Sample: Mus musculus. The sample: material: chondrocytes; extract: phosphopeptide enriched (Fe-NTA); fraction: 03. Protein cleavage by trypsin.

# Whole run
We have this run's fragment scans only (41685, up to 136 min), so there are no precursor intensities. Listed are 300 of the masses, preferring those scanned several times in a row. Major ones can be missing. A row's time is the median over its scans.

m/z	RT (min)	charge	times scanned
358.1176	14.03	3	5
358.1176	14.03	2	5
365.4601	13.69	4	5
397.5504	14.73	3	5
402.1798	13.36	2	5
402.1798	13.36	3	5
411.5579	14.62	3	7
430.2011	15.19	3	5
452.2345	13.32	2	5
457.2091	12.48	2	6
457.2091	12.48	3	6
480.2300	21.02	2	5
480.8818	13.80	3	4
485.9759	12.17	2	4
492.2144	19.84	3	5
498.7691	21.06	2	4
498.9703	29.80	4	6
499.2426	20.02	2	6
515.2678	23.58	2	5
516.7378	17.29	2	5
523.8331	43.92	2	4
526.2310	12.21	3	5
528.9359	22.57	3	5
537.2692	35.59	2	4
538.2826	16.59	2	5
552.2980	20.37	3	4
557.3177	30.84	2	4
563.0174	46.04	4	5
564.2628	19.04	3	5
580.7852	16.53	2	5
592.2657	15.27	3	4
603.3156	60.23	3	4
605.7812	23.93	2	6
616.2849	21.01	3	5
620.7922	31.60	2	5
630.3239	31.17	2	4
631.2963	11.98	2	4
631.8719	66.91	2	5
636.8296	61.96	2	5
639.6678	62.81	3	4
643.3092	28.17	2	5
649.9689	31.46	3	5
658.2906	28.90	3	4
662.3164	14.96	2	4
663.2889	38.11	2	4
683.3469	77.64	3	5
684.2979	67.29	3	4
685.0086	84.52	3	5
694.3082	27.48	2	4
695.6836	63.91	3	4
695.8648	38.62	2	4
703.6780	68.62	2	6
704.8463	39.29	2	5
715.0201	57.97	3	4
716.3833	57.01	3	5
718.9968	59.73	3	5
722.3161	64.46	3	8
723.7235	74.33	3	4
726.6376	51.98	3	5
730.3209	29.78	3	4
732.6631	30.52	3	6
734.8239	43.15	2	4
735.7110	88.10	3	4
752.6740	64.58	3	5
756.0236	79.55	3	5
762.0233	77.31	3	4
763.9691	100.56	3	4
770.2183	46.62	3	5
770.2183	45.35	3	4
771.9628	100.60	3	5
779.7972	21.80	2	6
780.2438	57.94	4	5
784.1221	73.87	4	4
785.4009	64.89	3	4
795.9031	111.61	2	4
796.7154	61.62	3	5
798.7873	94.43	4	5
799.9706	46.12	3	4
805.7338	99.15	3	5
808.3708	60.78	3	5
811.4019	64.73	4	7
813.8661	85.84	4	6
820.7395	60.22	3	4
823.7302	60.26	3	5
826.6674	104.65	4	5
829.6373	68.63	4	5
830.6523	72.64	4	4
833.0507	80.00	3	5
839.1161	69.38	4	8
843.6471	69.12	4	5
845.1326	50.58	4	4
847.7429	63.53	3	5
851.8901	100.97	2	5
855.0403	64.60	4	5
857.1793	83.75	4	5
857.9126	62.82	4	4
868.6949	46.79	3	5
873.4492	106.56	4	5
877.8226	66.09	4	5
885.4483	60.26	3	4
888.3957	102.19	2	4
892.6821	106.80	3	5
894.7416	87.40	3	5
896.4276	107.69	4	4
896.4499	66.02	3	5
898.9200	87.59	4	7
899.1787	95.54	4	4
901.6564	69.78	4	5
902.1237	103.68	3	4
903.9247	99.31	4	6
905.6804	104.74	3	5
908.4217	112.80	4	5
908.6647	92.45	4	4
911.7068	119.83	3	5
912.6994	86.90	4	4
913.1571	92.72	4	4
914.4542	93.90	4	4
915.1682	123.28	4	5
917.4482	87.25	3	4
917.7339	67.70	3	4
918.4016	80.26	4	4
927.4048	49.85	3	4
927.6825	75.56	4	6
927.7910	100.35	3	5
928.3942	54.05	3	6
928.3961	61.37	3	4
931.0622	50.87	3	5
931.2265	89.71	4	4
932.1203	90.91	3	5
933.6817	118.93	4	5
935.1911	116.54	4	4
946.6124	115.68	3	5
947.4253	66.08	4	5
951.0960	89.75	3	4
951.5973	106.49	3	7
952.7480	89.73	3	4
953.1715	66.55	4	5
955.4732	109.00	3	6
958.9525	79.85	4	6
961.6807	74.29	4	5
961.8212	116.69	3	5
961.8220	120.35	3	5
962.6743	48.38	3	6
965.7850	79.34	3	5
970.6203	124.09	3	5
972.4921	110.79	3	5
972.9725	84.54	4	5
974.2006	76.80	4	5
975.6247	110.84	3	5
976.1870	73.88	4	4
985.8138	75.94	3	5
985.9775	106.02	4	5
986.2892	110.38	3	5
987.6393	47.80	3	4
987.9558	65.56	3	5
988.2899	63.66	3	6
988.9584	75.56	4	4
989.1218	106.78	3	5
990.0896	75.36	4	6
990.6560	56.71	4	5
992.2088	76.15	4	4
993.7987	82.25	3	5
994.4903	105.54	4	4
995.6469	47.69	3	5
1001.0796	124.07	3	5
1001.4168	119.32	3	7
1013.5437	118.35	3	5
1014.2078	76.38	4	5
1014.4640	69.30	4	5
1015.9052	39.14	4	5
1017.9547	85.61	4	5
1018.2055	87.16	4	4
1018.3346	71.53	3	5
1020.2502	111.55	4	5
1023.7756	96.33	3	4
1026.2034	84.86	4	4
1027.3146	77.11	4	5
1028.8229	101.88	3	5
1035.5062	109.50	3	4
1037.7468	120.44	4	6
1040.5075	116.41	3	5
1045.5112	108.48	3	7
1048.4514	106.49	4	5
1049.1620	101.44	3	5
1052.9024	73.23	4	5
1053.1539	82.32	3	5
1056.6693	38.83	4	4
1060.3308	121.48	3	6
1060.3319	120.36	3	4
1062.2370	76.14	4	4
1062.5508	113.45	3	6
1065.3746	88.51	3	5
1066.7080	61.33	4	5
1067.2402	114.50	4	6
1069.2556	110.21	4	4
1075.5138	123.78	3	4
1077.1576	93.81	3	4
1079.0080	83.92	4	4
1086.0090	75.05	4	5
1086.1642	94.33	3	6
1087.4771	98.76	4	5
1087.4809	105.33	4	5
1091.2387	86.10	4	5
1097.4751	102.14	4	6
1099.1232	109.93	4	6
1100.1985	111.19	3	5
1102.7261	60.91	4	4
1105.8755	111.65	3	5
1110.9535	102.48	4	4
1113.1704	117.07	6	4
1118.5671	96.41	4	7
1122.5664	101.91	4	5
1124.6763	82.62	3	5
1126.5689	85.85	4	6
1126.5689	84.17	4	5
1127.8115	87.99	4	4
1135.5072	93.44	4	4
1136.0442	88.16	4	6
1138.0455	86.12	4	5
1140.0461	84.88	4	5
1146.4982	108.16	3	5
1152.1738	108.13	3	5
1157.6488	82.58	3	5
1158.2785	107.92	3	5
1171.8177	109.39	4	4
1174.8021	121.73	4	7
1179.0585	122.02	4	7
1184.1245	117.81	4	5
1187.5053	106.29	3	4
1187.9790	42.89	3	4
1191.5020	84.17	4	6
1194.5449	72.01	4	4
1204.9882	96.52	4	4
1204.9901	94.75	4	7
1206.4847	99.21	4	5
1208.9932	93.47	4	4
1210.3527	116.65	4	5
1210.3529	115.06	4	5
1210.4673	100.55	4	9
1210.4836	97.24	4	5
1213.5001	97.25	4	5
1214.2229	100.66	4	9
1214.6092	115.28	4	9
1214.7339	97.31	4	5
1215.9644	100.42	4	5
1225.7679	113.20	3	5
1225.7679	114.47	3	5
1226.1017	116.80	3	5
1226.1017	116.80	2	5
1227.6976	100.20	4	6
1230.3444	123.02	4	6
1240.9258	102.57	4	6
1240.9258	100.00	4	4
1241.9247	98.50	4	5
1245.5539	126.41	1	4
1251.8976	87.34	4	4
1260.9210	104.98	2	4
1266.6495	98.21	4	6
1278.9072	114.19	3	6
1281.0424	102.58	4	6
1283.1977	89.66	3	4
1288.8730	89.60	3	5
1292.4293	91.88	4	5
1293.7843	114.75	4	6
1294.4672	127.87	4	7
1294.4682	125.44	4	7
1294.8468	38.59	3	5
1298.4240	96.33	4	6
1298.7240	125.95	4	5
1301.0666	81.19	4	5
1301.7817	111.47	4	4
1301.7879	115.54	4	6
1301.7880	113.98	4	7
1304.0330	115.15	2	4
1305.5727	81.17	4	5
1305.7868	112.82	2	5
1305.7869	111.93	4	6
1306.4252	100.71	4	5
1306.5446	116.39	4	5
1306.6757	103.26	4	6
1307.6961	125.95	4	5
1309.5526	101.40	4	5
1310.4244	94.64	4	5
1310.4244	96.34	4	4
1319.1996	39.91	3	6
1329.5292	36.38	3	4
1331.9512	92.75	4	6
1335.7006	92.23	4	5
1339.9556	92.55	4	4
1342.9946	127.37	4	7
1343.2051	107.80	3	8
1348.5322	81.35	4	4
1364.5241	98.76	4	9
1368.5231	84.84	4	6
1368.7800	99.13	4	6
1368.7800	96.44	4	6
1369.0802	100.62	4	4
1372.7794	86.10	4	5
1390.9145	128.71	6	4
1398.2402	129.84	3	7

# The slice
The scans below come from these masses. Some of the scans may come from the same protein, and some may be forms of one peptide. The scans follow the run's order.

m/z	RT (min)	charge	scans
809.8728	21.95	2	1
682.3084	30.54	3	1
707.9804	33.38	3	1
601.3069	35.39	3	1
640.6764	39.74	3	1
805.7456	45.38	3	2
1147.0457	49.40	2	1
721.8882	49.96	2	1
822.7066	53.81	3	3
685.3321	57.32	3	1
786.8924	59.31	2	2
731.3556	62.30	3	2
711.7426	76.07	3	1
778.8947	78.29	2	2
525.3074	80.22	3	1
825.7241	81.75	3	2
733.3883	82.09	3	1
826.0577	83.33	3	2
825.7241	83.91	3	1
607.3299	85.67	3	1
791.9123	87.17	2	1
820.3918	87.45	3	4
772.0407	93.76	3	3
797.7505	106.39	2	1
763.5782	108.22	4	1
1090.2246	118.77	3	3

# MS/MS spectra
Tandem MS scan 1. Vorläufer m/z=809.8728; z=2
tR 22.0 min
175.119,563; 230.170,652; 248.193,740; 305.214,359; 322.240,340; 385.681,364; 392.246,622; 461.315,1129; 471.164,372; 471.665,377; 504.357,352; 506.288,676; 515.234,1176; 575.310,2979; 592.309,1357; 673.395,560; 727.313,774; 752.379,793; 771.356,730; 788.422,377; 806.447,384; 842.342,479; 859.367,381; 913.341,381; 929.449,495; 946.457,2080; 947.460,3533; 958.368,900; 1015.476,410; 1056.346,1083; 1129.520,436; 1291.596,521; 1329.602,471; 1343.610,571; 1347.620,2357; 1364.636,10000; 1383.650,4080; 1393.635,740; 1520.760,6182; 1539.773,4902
ID: [TMTpro]-SNS[Phospho]PQETTQSR (prob. 0.99)
Labelled peaks: b3-H3PO4 at 575.310, y8 at 946.457, y5 at 592.309, b2 at 506.288, b1 at 392.246, y1 at 175.119, y10-H3PO4 at 1129.520, y9-H3PO4 at 1015.476, tag ion at 305.214

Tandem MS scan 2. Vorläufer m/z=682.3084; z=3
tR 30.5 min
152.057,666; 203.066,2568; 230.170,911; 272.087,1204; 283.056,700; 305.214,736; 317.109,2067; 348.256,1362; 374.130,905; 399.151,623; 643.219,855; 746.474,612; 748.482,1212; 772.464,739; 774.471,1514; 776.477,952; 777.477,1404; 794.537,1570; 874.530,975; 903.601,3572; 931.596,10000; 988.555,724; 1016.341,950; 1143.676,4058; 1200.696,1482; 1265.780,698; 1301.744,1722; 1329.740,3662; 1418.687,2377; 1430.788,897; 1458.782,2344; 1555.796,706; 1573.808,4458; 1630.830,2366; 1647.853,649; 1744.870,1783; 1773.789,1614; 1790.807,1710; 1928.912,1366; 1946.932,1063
ID: [TMTpro]-GK[TMTpro]HPDGEEDGNS[Phospho]D (prob. 0.99)
Labelled peaks: b3 at 931.596, b9 at 1573.808, b5 at 1143.676, b7 at 1329.740, a3 at 903.601, y2-H3PO4 at 203.066, b10 at 1630.830, b8 at 1458.782, y3-H3PO4 at 317.109, b11 at 1744.870, a7 at 1301.744, b2 at 794.537, b6 at 1200.696, y10-H3PO4 at 1016.341, y4-H3PO4 at 374.130, a8 at 1430.788, internal-PDGEED at 643.219, tag ion at 305.214, b9-H2O at 1555.796, internal-PDGE at 399.151

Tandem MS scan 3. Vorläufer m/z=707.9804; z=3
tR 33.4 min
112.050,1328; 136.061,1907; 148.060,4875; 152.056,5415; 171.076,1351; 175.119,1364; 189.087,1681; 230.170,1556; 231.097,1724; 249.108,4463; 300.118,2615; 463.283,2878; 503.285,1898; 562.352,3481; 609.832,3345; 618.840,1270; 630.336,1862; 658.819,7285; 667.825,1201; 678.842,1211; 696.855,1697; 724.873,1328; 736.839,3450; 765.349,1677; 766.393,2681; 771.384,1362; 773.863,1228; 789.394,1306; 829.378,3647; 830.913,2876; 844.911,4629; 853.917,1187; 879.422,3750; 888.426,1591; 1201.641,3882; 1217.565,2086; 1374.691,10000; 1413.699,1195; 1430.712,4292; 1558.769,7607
ID: [TMTpro]-GTVTGERQS[Phospho]GDGQESTE (prob. 0.80) or [TMTpro]-GTVT[Phospho]GERQSGDGQESTE (prob. 0.20)
Labelled peaks (best match): b11-H3PO4 at 1374.691, y1 at 148.060, b14-H3PO4²⁺ at 844.911, y2 at 249.108, b13²⁺ at 829.378, b3 at 562.352, b11²⁺ at 736.839, b2 at 463.283, b7²⁺ at 503.285, b10-H3PO4²⁺ at 630.336, y2-H2O at 231.097, internal-ST at 189.087, b12²⁺ at 765.349, b15-H3PO4²⁺ at 888.426, internal-ST-H2O at 171.076

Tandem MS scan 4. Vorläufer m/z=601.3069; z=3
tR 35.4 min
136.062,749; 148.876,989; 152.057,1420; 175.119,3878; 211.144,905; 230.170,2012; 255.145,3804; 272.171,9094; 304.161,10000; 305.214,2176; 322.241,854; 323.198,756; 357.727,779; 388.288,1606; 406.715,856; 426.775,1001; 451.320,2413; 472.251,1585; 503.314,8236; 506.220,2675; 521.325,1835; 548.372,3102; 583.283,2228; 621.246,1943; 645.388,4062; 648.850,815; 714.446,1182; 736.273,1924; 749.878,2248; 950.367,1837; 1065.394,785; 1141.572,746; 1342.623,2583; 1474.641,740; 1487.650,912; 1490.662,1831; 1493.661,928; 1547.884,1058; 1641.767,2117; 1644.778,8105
ID: [TMTpro]-K[TMTpro]DVDDDSDER (prob. 0.99)
Labelled peaks: y2 at 304.161, y1 at 175.119, y4 at 506.220, b8²⁺ at 749.878, tag ion at 305.214, y5 at 621.246, y6 at 736.273, y8 at 950.367, b2²⁺ at 426.775, b6²⁺ at 648.850, y9 at 1065.394

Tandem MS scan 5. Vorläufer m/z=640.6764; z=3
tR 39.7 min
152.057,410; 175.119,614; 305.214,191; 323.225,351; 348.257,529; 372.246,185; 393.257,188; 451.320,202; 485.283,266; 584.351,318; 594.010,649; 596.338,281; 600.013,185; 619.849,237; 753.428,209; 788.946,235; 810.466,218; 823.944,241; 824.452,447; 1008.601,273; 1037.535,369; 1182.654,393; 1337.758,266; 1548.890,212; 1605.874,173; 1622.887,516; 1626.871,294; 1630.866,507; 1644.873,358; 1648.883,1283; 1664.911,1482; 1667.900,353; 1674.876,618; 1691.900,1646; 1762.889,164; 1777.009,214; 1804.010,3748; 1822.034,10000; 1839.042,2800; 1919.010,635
ID: [TMTpro]-RAPRPGS[Phospho]TEVPAAAR (prob. 0.70) or [TMTpro]-RAPRPGST[Phospho]EVPAAAR (prob. 0.15)
Labelled peaks (best match): b13 at 1674.876, y1 at 175.119, y11-H3PO4 at 1037.535, y6 at 584.351, b7-H3PO4 at 1008.601, y5 at 485.283, b10-H3PO4 at 1337.758, b9-H3PO4²⁺ at 619.849, b13-H3PO4²⁺ at 788.946, b12-H3PO4²⁺ at 753.428, tag ion at 305.214, b4²⁺ at 393.257

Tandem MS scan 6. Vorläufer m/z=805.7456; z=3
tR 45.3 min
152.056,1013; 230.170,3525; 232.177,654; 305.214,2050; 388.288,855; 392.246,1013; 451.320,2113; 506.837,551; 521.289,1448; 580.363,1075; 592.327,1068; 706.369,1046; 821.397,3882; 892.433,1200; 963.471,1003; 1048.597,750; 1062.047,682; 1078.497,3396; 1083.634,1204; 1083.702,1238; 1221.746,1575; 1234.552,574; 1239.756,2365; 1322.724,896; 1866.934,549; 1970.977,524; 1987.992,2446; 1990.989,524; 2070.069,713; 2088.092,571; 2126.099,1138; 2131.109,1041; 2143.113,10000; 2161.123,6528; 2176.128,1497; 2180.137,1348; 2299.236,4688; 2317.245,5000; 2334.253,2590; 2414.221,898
ID: [TMTpro]-SEANDAADSS[Phospho]AK[TMTpro]EK[TMTpro] (prob. 0.75) or [TMTpro]-SEANDAADS[Phospho]SAK[TMTpro]EK[TMTpro] (prob. 0.25)
Labelled peaks (best match): b5 at 821.397, b8 at 1078.497, y6-H3PO4 at 1239.756, y1 at 451.320, tag ion at 305.214, b2 at 521.289, y4 at 1083.702, b6 at 892.433, y2 at 580.363, b3 at 592.327, b4 at 706.369, b1 at 392.246, b7 at 963.471, b10-H3PO4 at 1234.552, y3²⁺ at 506.837, b13-H3PO4 at 1866.934

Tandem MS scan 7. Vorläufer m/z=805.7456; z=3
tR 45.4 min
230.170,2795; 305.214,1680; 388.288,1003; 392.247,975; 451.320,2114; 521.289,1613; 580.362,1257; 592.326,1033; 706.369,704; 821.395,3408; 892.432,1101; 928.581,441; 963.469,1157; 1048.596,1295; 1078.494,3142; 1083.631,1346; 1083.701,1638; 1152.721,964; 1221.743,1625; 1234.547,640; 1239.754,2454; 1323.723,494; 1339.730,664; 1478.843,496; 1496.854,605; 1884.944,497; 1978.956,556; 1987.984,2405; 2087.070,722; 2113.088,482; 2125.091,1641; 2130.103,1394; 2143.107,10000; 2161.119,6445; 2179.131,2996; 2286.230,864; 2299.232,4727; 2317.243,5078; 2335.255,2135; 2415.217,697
ID: [TMTpro]-SEANDAADSS[Phospho]AK[TMTpro]EK[TMTpro] (prob. 0.90) or [TMTpro]-SEANDAADS[Phospho]SAK[TMTpro]EK[TMTpro] (prob. 0.10)
Labelled peaks (best match): b5 at 821.395, b8 at 1078.494, y6-H3PO4 at 1239.754, y1 at 451.320, tag ion at 305.214, y4 at 1083.701, b2 at 521.289, y2 at 580.362, b7 at 963.469, b6 at 892.432, b3 at 592.326, b1 at 392.247, y5-H3PO4 at 1152.721, b4 at 706.369, prec at 2415.217, b10-H3PO4 at 1234.547, y9-H3PO4 at 1496.854

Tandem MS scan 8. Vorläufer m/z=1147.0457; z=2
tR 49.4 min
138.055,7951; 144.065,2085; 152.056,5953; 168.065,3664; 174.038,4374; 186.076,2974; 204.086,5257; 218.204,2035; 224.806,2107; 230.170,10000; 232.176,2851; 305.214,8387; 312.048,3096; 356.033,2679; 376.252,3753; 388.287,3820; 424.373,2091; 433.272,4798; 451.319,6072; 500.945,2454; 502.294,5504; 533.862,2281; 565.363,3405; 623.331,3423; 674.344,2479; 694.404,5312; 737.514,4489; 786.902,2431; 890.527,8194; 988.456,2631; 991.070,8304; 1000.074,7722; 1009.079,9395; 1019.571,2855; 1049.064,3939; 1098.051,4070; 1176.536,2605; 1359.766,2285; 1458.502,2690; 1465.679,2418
ID: [TMTpro]-QS[Phospho]GDGQESTEPVENK[TMTpro] (prob. 0.98)
Labelled peaks: tag ion at 305.214, y5 at 890.527, y1 at 451.319, b2-H3PO4 at 502.294, y3 at 694.404, b1 at 433.272, prec-H3PO4²⁺ at 1098.051, y2 at 565.363, y6 at 1019.571, b7-H3PO4 at 988.456, b9-H3PO4 at 1176.536, b4-H3PO4 at 674.344

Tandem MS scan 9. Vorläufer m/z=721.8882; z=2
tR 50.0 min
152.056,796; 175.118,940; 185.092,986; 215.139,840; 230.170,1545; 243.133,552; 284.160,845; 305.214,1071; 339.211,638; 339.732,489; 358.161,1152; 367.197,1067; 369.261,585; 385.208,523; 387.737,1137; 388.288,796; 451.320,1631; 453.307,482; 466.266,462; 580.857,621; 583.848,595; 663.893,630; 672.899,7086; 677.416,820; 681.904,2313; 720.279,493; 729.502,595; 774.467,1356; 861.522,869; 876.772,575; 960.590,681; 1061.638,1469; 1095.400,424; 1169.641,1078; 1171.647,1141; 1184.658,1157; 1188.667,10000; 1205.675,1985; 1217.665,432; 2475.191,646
ID: [Acetyl]-AAVTVNS[Phospho]AK[TMTpro]R (prob. 0.90)
Labelled peaks: prec-H3PO4²⁺ at 672.899, y7-H3PO4 at 1061.638, tag ion at 305.214, b4-H2O at 367.197, b2 at 185.092, y1 at 175.118, y5-H3PO4 at 861.522, b3 at 284.160, y6-H3PO4 at 960.590, y8-H3PO4²⁺ at 580.857, b4 at 385.208, b5-H2O at 466.266

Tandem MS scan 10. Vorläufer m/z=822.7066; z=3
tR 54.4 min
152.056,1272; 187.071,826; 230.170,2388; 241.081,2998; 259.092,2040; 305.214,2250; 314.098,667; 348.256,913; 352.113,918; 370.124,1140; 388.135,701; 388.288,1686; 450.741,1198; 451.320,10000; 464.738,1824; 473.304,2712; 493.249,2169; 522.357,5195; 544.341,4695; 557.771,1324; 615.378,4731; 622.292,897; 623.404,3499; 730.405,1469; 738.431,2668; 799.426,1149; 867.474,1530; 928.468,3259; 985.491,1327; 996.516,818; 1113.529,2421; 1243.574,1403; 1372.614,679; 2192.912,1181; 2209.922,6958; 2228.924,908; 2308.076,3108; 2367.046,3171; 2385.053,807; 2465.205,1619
ID: [TMTpro]-PAAADS[Phospho]EGEEEEEDTAK[TMTpro] (prob. 0.99)
Labelled peaks: y1 at 451.320, y2 at 522.357, b4 at 615.378, b3 at 544.341, y3 at 623.404, b7-H3PO4 at 928.468, internal-EE-H2O at 241.081, b2 at 473.304, y4 at 738.431, tag ion at 305.214, internal-EE at 259.092, y5 at 867.474, b5 at 730.405, b10-H3PO4 at 1243.574, b8-H3PO4 at 985.491, b6-H3PO4 at 799.426, internal-EEE-H2O at 370.124, internal-AD at 187.071, y6 at 996.516, internal-EEE at 388.135, b11-H3PO4 at 1372.614

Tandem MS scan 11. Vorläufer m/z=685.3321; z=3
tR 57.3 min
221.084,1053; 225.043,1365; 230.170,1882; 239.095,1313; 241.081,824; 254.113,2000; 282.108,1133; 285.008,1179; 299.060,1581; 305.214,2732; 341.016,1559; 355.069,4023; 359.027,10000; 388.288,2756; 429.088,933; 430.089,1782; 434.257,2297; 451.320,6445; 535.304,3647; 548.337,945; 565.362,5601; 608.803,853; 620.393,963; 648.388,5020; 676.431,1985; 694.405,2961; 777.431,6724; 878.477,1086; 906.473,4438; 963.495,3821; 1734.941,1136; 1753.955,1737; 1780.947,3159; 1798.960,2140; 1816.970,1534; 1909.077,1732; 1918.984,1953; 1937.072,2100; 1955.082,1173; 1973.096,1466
ID: [TMTpro]-ETLEEGTS[Phospho]EENK[TMTpro] (prob. 0.85) or [TMTpro]-ETLEEGT[Phospho]SEENK[TMTpro] (prob. 0.10)
Labelled peaks (best match): b4 at 777.431, y1 at 451.320, y2 at 565.362, b3 at 648.388, b5 at 906.473, b6 at 963.495, b2 at 535.304, y3 at 694.405, tag ion at 305.214, b1 at 434.257, a5 at 878.477, a3 at 620.393, y2-NH3 at 548.337

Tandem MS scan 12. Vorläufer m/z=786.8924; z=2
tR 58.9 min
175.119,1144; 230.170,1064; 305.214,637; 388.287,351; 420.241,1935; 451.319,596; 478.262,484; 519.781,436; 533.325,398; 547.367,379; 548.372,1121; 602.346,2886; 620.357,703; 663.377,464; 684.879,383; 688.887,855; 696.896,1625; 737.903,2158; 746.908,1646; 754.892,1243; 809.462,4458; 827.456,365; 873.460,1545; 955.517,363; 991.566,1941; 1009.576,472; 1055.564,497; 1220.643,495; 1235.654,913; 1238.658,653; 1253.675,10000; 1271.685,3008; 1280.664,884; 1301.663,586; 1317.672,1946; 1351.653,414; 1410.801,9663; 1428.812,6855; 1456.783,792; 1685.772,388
ID: [TMTpro]-DLS[Phospho]PQQM[Oxidation]VVR (prob. 0.99)
Labelled peaks: y7-CH4SO at 809.462, b3-H3PO4 at 602.346, prec-H3PO4²⁺ at 737.903, b1 at 420.241, y7 at 873.460, prec-CH4SO²⁺ at 754.892, y1 at 175.119, tag ion at 305.214, y9-H3PO4 at 1055.564, b2 at 533.325, b5-H3PO4 at 827.456, b6-H3PO4 at 955.517

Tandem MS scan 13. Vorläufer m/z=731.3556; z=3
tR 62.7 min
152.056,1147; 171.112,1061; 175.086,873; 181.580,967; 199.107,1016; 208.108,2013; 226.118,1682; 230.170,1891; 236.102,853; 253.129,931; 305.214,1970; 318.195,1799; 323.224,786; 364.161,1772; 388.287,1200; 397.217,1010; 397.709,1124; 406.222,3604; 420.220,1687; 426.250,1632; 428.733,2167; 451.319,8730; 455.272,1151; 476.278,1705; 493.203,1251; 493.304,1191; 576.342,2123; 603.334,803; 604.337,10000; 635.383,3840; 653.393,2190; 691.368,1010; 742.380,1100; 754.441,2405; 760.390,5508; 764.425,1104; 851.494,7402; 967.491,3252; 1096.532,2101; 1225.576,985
ID: no reliable match

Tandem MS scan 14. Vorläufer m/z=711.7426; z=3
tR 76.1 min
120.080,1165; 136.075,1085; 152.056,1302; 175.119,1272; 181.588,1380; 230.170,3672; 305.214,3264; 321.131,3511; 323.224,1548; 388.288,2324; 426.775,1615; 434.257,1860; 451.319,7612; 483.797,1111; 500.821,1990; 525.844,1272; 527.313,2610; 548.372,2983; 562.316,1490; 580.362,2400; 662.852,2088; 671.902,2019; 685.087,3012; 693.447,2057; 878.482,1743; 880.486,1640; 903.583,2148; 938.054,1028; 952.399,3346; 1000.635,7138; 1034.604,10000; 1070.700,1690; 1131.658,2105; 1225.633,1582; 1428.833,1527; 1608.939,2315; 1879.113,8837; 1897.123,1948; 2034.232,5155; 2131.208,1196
ID: [TMTpro]-K[TMTpro]DGGS[Phospho]PPLLEK[TMTpro] (prob. 0.99)
Labelled peaks: y1 at 451.319, y6 at 1000.635, tag ion at 305.214, y2 at 580.362, y5 at 903.583, y3 at 693.447, b8-H3PO4²⁺ at 671.902, y6²⁺ at 500.821, b2²⁺ at 426.775, b4²⁺ at 483.797

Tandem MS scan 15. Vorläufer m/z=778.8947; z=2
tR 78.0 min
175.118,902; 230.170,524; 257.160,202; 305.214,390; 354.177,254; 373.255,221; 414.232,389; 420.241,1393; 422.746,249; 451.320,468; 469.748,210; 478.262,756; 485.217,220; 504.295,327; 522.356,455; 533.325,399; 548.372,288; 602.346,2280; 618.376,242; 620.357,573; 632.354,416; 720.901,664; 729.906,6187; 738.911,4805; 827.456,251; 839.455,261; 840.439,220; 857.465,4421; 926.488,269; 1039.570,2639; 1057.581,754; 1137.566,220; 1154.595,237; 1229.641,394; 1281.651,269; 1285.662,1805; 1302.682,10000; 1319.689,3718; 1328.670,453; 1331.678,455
Relative to scan 12, the neutral mass is about 16.00 Da lighter. Shared peaks include scan 12's b1, b2 and y1. Moved by the same mass: scan 12's y7 to 857.465.
ID: [TMTpro]-DLS[Phospho]PQQMVVR (prob. 0.99)
Labelled peaks: prec-H3PO4²⁺ at 729.906, y7 at 857.465, y9-H3PO4 at 1039.570, b3-H3PO4 at 602.346, b1 at 420.241, y1 at 175.118, y5 at 632.354, b2 at 533.325, tag ion at 305.214, y4 at 504.295, y8-H3PO4 at 926.488, internal-PQQ at 354.177, b5-H3PO4 at 827.456, y3 at 373.255, internal-PQQM at 485.217, y7-NH3 at 840.439, y2-NH3 at 257.160

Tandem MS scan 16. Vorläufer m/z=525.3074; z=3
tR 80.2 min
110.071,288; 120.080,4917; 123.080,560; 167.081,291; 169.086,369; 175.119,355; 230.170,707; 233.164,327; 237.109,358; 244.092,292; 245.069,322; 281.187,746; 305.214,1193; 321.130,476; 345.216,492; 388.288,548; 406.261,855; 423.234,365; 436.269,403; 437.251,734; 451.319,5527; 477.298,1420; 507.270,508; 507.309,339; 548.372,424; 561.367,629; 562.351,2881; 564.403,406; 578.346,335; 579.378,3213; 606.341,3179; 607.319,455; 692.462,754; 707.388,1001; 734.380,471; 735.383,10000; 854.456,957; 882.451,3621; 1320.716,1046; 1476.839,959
ID: [TMTpro]-TAEEFLQK[TMTpro] (prob. 0.99)
Labelled peaks: b4 at 735.383, y1 at 451.319, imm F at 120.080, b5 at 882.451, y2 at 579.378, b3 at 606.341, y2-NH3 at 562.351, b2 at 477.298, tag ion at 305.214, a4 at 707.388, a5 at 854.456, b1 at 406.261, y3 at 692.462, y2-H2O at 561.367, a3 at 578.346

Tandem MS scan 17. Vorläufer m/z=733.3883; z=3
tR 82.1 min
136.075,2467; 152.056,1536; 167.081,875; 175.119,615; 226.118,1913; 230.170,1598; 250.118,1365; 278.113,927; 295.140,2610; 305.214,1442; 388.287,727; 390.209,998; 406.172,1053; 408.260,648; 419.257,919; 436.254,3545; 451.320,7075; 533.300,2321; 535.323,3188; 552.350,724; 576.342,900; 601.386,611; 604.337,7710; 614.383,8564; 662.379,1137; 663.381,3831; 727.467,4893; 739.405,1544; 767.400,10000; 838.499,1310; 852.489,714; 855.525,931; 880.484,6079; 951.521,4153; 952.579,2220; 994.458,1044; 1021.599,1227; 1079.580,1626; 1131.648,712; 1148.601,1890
ID: [TMTpro]-NNAYLAQS[Phospho]PQLYK[TMTpro] (prob. 0.99)
Labelled peaks: b4 at 767.400, y2 at 614.383, b3 at 604.337, y1 at 451.320, b5 at 880.484, y3 at 727.467, b6 at 951.521, imm Y at 136.075, b2 at 533.300, y5 at 952.579, internal-PQ at 226.118, b8-H3PO4 at 1148.601, b7 at 1079.580, a4 at 739.405, tag ion at 305.214, y4-NH3 at 838.499, y6-H3PO4 at 1021.599, y4 at 855.525, b1 at 419.257, a3 at 576.342, a5 at 852.489

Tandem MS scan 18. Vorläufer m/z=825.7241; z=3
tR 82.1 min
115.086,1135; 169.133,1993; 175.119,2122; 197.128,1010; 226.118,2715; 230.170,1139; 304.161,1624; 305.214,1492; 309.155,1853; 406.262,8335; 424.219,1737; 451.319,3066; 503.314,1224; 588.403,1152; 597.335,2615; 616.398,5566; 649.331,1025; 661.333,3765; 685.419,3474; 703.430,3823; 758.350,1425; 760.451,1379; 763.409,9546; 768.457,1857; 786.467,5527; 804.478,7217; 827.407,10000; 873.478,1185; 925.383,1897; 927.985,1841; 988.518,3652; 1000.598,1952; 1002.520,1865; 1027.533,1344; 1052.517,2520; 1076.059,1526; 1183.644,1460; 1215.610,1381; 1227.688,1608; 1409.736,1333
ID: [TMTpro]-TPISTPVSGT[Phospho]PQPS[Phospho]PM[Oxidation]IER (prob. 0.70) or [TMTpro]-TPISTPVS[Phospho]GTPQPS[Phospho]PM[Oxidation]IER (prob. 0.25)
Labelled peaks (best match): y7-H3PO4 at 827.407, b1 at 406.262, b5 at 804.478, b3 at 616.398, b5-H2O at 786.467, b4 at 703.430, y5 at 661.333, b4-H2O at 685.419, internal-PQ at 226.118, y5-CH4SO at 597.335, y9-H3PO4 at 1052.517, y1 at 175.119, internal-PV-CO at 169.133, b7 at 1000.598, y7 at 925.383, y2 at 304.161, b10-H3PO4 at 1227.688, tag ion at 305.214, b2 at 503.314, a3 at 588.403, internal-PV at 197.128

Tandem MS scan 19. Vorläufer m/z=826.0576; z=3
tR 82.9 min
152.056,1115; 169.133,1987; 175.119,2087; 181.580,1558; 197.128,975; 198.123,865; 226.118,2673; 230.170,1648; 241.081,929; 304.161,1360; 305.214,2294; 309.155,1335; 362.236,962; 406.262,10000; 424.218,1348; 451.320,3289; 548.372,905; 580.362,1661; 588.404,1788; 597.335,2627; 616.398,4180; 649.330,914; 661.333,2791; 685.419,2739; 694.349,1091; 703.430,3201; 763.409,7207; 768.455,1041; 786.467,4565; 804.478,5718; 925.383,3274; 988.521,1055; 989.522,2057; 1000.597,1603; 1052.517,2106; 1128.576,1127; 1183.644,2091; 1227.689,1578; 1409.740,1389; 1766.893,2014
ID: [TMTpro]-TPISTPVSGT[Phospho]PQPS[Phospho]PM[Oxidation]IER isolated at M+1 (prob. 0.75) or [TMTpro]-TPISTPVS[Phospho]GTPQPS[Phospho]PM[Oxidation]IER isolated at M+1 (prob. 0.25)
Labelled peaks (best match): b1 at 406.262, b5 at 804.478, b5-H2O at 786.467, b3 at 616.398, y7 at 925.383, b4 at 703.430, y5 at 661.333, b4-H2O at 685.419, internal-PQ at 226.118, y5-CH4SO at 597.335, tag ion at 305.214, y9-H3PO4 at 1052.517, y1 at 175.119, internal-PV-CO at 169.133, a3 at 588.404, b7 at 1000.597, b10-H3PO4 at 1227.689, y2 at 304.161, internal-PV at 197.128, internal-PQ-CO at 198.123

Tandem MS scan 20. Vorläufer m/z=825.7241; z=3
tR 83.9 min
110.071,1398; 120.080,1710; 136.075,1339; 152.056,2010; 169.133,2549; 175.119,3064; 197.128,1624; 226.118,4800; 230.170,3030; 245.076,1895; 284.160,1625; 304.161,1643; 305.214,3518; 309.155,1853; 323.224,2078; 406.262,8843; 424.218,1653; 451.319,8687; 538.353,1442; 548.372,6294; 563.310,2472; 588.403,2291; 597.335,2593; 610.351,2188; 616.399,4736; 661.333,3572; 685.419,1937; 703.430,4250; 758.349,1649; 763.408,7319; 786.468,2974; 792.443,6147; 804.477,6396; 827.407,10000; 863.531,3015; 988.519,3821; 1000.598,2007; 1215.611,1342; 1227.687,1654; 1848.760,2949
ID: [TMTpro]-TPISTPVSGT[Phospho]PQPS[Phospho]PM[Oxidation]IER (prob. 0.65) or [TMTpro]-TPISTPVS[Phospho]GTPQPS[Phospho]PM[Oxidation]IER (prob. 0.30)
Labelled peaks (best match): y7-H3PO4 at 827.407, b1 at 406.262, b5 at 804.477, b3 at 616.399, b4 at 703.430, y5 at 661.333, tag ion at 305.214, y1 at 175.119, b5-H2O at 786.468, y5-CH4SO at 597.335, a3 at 588.403, b7 at 1000.598, b4-H2O at 685.419, b10-H3PO4 at 1227.687, y2 at 304.161, internal-PVS at 284.160

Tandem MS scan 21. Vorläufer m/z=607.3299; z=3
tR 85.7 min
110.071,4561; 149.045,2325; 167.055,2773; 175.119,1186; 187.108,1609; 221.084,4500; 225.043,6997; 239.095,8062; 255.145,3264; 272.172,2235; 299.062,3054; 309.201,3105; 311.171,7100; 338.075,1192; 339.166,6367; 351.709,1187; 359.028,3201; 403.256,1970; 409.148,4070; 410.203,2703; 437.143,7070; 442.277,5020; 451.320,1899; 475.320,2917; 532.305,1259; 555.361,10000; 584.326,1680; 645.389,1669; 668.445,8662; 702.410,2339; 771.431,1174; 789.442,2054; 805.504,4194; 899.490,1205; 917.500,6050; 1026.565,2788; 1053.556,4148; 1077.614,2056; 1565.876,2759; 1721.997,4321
ID: [TMTpro]-S[Phospho]ASLGSQHLLGLPR (prob. 0.50) or [TMTpro]-SAS[Phospho]LGSQHLLGLPR (prob. 0.50)
Labelled peaks (best match): y5 at 555.361, y6 at 668.445, b7-H3PO4 at 917.500, y4 at 442.277, imm H at 110.071, y7 at 805.504, y2-NH3 at 255.145, b5-H3PO4 at 702.410, y2 at 272.172, y10 at 1077.614, b6-H3PO4 at 789.442, y7²⁺ at 403.256, b9-H3PO4²⁺ at 584.326, b4-H3PO4 at 645.389, b3-H3PO4 at 532.305, y1 at 175.119

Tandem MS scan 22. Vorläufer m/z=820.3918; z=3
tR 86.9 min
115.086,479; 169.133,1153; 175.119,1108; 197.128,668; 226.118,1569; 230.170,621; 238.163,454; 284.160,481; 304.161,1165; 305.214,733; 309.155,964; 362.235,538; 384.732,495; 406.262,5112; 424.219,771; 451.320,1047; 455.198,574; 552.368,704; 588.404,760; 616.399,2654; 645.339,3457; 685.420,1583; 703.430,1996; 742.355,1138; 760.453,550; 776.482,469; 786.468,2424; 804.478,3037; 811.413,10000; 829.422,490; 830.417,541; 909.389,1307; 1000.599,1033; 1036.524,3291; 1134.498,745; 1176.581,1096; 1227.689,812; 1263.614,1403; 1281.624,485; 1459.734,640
ID: [TMTpro]-TPISTPVSGT[Phospho]PQPS[Phospho]PMIER (prob. 0.65) or [TMTpro]-TPISTPVS[Phospho]GTPQPS[Phospho]PMIER (prob. 0.30)
Labelled peaks (best match): y7-H3PO4 at 811.413, b1 at 406.262, y5 at 645.339, y9-H3PO4 at 1036.524, b5 at 804.478, b3 at 616.399, b5-H2O at 786.468, b4 at 703.430, b4-H2O at 685.420, internal-PQ at 226.118, y7 at 909.389, y2 at 304.161, internal-PV-CO at 169.133, y1 at 175.119, b7 at 1000.599, b10-H3PO4 at 1227.689, a3 at 588.404, y9 at 1134.498, tag ion at 305.214, internal-PV at 197.128, y7²⁺ at 455.198, internal-PVS at 284.160, a5 at 776.482

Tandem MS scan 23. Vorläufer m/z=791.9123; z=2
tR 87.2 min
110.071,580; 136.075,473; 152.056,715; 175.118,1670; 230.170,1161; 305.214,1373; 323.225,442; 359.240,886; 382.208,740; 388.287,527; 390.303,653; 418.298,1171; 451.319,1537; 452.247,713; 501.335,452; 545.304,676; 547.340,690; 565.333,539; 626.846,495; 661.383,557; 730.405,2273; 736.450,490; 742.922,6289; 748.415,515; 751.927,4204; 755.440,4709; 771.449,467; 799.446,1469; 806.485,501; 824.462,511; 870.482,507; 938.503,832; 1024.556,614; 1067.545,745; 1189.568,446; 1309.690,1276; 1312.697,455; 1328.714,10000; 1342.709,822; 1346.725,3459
ID: [TMTpro]-LENS[Phospho]PLGEALR (prob. 0.99)
Labelled peaks: prec-H3PO4²⁺ at 742.922, y7 at 755.440, b4-H3PO4 at 730.405, y1 at 175.118, tag ion at 305.214, b1 at 418.298, y3 at 359.240, y9-H3PO4 at 938.503, y10-H3PO4 at 1067.545, b2 at 547.340, y5 at 545.304, a1 at 390.303, b3 at 661.383, y8-H3PO4 at 824.462

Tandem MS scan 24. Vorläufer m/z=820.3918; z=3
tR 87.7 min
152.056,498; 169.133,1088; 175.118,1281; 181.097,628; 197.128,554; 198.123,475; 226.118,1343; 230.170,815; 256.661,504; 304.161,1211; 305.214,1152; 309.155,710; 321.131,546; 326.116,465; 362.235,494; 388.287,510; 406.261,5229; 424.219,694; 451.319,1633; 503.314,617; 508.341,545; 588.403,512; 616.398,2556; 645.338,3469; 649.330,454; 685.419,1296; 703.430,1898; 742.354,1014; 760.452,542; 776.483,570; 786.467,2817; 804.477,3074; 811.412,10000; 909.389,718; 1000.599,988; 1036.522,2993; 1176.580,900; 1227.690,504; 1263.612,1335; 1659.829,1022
ID: [TMTpro]-TPISTPVSGT[Phospho]PQPS[Phospho]PMIER (prob. 0.70) or [TMTpro]-TPISTPVS[Phospho]GTPQPS[Phospho]PMIER (prob. 0.30)
Labelled peaks (best match): y7-H3PO4 at 811.412, b1 at 406.261, y5 at 645.338, b5 at 804.477, y9-H3PO4 at 1036.522, b5-H2O at 786.467, b3 at 616.398, b4 at 703.430, internal-PQ at 226.118, b4-H2O at 685.419, y1 at 175.118, y2 at 304.161, tag ion at 305.214, internal-PV-CO at 169.133, b7 at 1000.599, y7 at 909.389, b2 at 503.314, a5 at 776.483, internal-PV at 197.128, a3 at 588.403, b10-H3PO4 at 1227.690, internal-PQ-CO at 198.123

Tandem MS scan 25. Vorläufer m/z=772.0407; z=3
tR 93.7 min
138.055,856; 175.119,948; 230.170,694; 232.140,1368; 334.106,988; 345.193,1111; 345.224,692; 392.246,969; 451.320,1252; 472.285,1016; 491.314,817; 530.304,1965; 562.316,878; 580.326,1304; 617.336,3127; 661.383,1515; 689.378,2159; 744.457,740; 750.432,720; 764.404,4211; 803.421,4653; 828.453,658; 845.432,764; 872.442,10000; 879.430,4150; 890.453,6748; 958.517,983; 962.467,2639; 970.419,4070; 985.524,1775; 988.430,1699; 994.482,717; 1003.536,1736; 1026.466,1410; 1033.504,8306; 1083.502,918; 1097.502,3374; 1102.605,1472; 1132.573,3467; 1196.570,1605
ID: [TMTpro]-STSIGSST[Phospho]PVFSMSSPISR isolated at M+2 (prob. 0.15) or [TMTpro]-STSIGSSTPVFSMSS[Phospho]PISR isolated at M+2 (prob. 0.10) or [TMTpro]-STSIGS[Phospho]STPVFSMSSPISR isolated at M+2 (prob. 0.05) or [TMTpro]-STSIGSS[Phospho]TPVFSMSSPISR isolated at M+2 (prob. 0.05)
Labelled peaks (best match): b3 at 580.326, y4 at 472.285, b1 at 392.246, y1 at 175.119, b3-H2O at 562.316, b5 at 750.432

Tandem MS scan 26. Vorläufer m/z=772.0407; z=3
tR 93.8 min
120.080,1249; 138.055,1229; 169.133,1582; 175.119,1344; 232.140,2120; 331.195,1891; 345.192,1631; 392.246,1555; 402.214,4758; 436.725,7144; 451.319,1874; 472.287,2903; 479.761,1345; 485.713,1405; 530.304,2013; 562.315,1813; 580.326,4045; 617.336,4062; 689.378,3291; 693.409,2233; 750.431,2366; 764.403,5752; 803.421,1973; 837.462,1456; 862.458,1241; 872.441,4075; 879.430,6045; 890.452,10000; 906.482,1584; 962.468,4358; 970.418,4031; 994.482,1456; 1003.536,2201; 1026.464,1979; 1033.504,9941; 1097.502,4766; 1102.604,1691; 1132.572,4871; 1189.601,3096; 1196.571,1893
ID: [TMTpro]-STSIGSSTPVFSMSS[Phospho]PISR isolated at M+2 (prob. 0.45) or [TMTpro]-STSIGSSTPVFS[Phospho]MSSPISR isolated at M+2 (prob. 0.20) or [TMTpro]-STSIGSSTPVFSMS[Phospho]SPISR isolated at M+2 (prob. 0.15)
Labelled peaks (best match): b3 at 580.326, y11-H3PO4 at 1189.601, y4 at 472.287, b5 at 750.431, b4 at 693.409, b3-H2O at 562.315, b7-H2O at 906.482, b1 at 392.246, b6 at 837.462, y1 at 175.119, imm F at 120.080

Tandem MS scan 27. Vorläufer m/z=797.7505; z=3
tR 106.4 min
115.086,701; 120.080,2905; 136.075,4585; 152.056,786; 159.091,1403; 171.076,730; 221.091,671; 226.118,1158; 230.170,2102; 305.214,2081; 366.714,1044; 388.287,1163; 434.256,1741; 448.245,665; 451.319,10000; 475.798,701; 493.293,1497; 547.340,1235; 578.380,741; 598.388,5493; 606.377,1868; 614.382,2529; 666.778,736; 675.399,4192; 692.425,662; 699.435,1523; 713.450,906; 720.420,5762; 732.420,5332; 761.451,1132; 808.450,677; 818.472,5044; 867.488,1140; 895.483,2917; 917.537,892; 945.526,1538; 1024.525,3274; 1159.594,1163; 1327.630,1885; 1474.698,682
ID: [TMTpro]-ELQGYESTDFVGYFK[TMTpro] (prob. 0.99)
Labelled peaks: y1 at 451.319, y2 at 598.388, b4 at 732.420, y4 at 818.472, imm Y at 136.075, b3 at 675.399, b6 at 1024.525, b5 at 895.483, imm F at 120.080, tag ion at 305.214, b9 at 1327.630, b1 at 434.256, b2 at 547.340, a5 at 867.488, y3 at 761.451, y5 at 917.537, b10 at 1474.698, internal-GY at 221.091

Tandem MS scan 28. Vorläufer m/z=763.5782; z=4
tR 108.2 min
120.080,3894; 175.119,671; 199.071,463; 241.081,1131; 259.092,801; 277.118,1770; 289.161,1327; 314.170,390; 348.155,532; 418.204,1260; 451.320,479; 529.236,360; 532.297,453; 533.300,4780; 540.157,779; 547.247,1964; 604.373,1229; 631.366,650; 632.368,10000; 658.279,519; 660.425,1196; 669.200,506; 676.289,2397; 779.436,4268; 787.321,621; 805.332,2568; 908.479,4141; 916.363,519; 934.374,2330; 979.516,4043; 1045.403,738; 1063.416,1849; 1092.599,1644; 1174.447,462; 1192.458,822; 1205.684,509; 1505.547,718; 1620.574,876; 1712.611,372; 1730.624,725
ID: [TMTpro]-GGNVFEALIQDDS[Phospho]EEEEEEEENR (prob. 0.99)
Labelled peaks: b4 at 632.368, b3 at 533.300, b5 at 779.436, b6 at 908.479, b7 at 979.516, imm F at 120.080, y6 at 805.332, y5 at 676.289, y7 at 934.374, y4 at 547.247, y8 at 1063.416, internal-FE at 277.118, b8 at 1092.599, y2 at 289.161, y3 at 418.204, a4 at 604.373, internal-EE-H2O at 241.081, y13-H3PO4 at 1620.574, y9 at 1192.458, internal-EE at 259.092, y8-H2O at 1045.403, y12-H3PO4 at 1505.547, y1 at 175.119, y6-H2O at 787.321, internal-FEA at 348.155, y5-H2O at 658.279, y7-H2O at 916.363, b9 at 1205.684, y9-H2O at 1174.447, internal-EAL at 314.170, y4-H2O at 529.236

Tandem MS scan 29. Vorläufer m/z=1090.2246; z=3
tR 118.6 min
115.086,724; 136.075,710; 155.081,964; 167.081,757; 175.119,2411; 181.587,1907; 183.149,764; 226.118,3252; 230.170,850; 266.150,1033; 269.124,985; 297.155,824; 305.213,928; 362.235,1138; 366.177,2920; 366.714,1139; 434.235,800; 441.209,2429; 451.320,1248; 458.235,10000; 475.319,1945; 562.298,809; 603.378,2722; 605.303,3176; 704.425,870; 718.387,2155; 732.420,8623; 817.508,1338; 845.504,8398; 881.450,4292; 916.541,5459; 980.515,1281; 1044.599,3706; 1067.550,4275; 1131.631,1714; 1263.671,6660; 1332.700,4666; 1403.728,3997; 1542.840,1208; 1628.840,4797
ID: [TMTpro]-GLQELAQSSGGPLPQAS[Phospho]PVSVYLFPGER (prob. 0.99)
Labelled peaks: y4 at 458.235, b4 at 732.420, b5 at 845.504, y11 at 1263.671, b6 at 916.541, y15-H3PO4 at 1628.840, b11 at 1332.700, y7 at 881.450, y9 at 1067.550, y13-H3PO4 at 1403.728, b7 at 1044.599, internal-PQ at 226.118, y5 at 605.303, b3 at 603.378, y4-NH3 at 441.209, y1 at 175.119, y6 at 718.387, b2 at 475.319, b8 at 1131.631, a5 at 817.508, y8 at 980.515, b13 at 1542.840, b1 at 362.235, internal-GP at 155.081, tag ion at 305.213, a4 at 704.425, internal-PQA at 297.155, imm Y at 136.075

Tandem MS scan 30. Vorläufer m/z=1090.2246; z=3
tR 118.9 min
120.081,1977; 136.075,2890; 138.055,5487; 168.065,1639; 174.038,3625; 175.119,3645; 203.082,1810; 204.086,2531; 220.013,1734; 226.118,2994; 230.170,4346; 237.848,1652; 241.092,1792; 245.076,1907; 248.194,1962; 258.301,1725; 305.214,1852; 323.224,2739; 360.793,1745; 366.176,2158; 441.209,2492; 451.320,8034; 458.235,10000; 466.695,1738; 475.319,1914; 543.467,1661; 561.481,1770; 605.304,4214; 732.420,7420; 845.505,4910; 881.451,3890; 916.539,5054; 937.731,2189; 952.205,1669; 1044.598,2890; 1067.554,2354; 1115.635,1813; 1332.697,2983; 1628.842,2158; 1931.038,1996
The same precursor as scan 29 and at about the same time. Recurring here: scan 29's b6, b7, b11, y1, y4, y5, y7 and y9.
ID: [TMTpro]-GLQELAQSSGGPLPQAS[Phospho]PVSVYLFPGER (prob. 0.85)
Labelled peaks: y4 at 458.235, b4 at 732.420, b6 at 916.539, b5 at 845.505, y5 at 605.304, y7 at 881.451, y1 at 175.119, internal-PQ at 226.118, b11 at 1332.697, imm Y at 136.075, b7 at 1044.598, y4-NH3 at 441.209, y9 at 1067.554, y15-H3PO4 at 1628.842, imm F at 120.081, b2 at 475.319, tag ion at 305.214

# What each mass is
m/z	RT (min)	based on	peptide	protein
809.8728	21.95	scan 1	[TMTpro]-SNS[Phospho]PQETTQSR	Bcor
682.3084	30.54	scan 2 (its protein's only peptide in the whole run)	[TMTpro]-GK[TMTpro]HPDGEEDGNS[Phospho]D	Maged2 (rests on one peptide)
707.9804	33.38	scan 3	[TMTpro]-GTVTGERQS[Phospho]GDGQESTE (site uncertain)	Casc3
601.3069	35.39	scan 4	[TMTpro]-K[TMTpro]DVDDDSDER	Abcf1
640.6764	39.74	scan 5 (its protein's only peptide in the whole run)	[TMTpro]-RAPRPGS[Phospho]TEVPAAAR (site uncertain)	Pank1 (rests on one peptide)
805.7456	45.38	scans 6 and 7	[TMTpro]-SEANDAADSS[Phospho]AK[TMTpro]EK[TMTpro] (site uncertain)	Casc3
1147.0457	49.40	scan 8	[TMTpro]-QS[Phospho]GDGQESTEPVENK[TMTpro]	Casc3
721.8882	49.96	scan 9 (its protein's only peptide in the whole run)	[Acetyl]-AAVTVNS[Phospho]AK[TMTpro]R	Mthfs (rests on one peptide)
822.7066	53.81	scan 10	[TMTpro]-PAAADS[Phospho]EGEEEEEDTAK[TMTpro]	Abcf1
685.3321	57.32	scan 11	[TMTpro]-ETLEEGTS[Phospho]EENK[TMTpro] (site uncertain)	Gtf3c3
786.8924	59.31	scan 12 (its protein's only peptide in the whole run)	[TMTpro]-DLS[Phospho]PQQM[Oxidation]VVR	Hars2 (rests on one peptide)
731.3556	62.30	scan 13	no label	-
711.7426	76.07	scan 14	[TMTpro]-K[TMTpro]DGGS[Phospho]PPLLEK[TMTpro]	Bcor
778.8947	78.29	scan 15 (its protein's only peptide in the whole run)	[TMTpro]-DLS[Phospho]PQQMVVR	Hars2 (rests on one peptide)
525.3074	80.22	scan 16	[TMTpro]-TAEEFLQK[TMTpro]	Scin
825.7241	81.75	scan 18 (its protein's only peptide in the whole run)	[TMTpro]-TPISTPVSGT[Phospho]PQPS[Phospho]PM[Oxidation]IER (site uncertain)	Baiap2l1 (rests on one peptide)
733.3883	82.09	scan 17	[TMTpro]-NNAYLAQS[Phospho]PQLYK[TMTpro]	Dars1
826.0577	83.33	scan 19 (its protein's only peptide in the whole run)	[TMTpro]-TPISTPVSGT[Phospho]PQPS[Phospho]PM[Oxidation]IER isolated at M+1 (site uncertain)	Baiap2l1 (rests on one peptide)
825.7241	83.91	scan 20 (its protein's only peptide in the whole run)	[TMTpro]-TPISTPVSGT[Phospho]PQPS[Phospho]PM[Oxidation]IER (site uncertain)	Baiap2l1 (rests on one peptide)
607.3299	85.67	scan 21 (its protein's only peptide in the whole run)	[TMTpro]-S[Phospho]ASLGSQHLLGLPR (site uncertain)	Unc5b (rests on one peptide)
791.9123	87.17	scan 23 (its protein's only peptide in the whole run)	[TMTpro]-LENS[Phospho]PLGEALR	Ociad1 (rests on one peptide)
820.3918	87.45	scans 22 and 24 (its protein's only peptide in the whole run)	[TMTpro]-TPISTPVSGT[Phospho]PQPS[Phospho]PMIER (site uncertain)	Baiap2l1 (rests on one peptide)
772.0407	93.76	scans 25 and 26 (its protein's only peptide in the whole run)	[TMTpro]-STSIGSSTPVFSMSS[Phospho]PISR isolated at M+2 (only a guess)	Adgrf5, if the peptide is right (rests on one peptide)
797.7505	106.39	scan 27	[TMTpro]-ELQGYESTDFVGYFK[TMTpro]	Scin
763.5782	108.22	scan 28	[TMTpro]-GGNVFEALIQDDS[Phospho]EEEEEEEENR	Abcf1
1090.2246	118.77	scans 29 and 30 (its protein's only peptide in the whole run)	[TMTpro]-GLQELAQSSGGPLPQAS[Phospho]PVSVYLFPGER	Atg2a (rests on one peptide)

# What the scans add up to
- Scans 1 and 14: 2 peptides of BCL-6 corepressor (Bcor, Q8CGN4). These scans cover residues 419-429 and 1441-1451 of its 1759 residues.
- Scans 3, 6, 7 and 8: 3 peptides of Protein CASC3 (Casc3, Q8K3W3). These scans cover residues 115-128 and 137-158 of its 698 residues.
- Scans 4, 10 and 28: 3 peptides of ATP-binding cassette sub-family F member 1 (Abcf1, Q6P542). These scans cover residues 84-93, 126-148 and 189-205 of its 837 residues.
- Scans 16 and 27: 2 peptides of Scinderin (Scin, Q60604). These scans cover residues 98-112 and 312-319 of its 715 residues.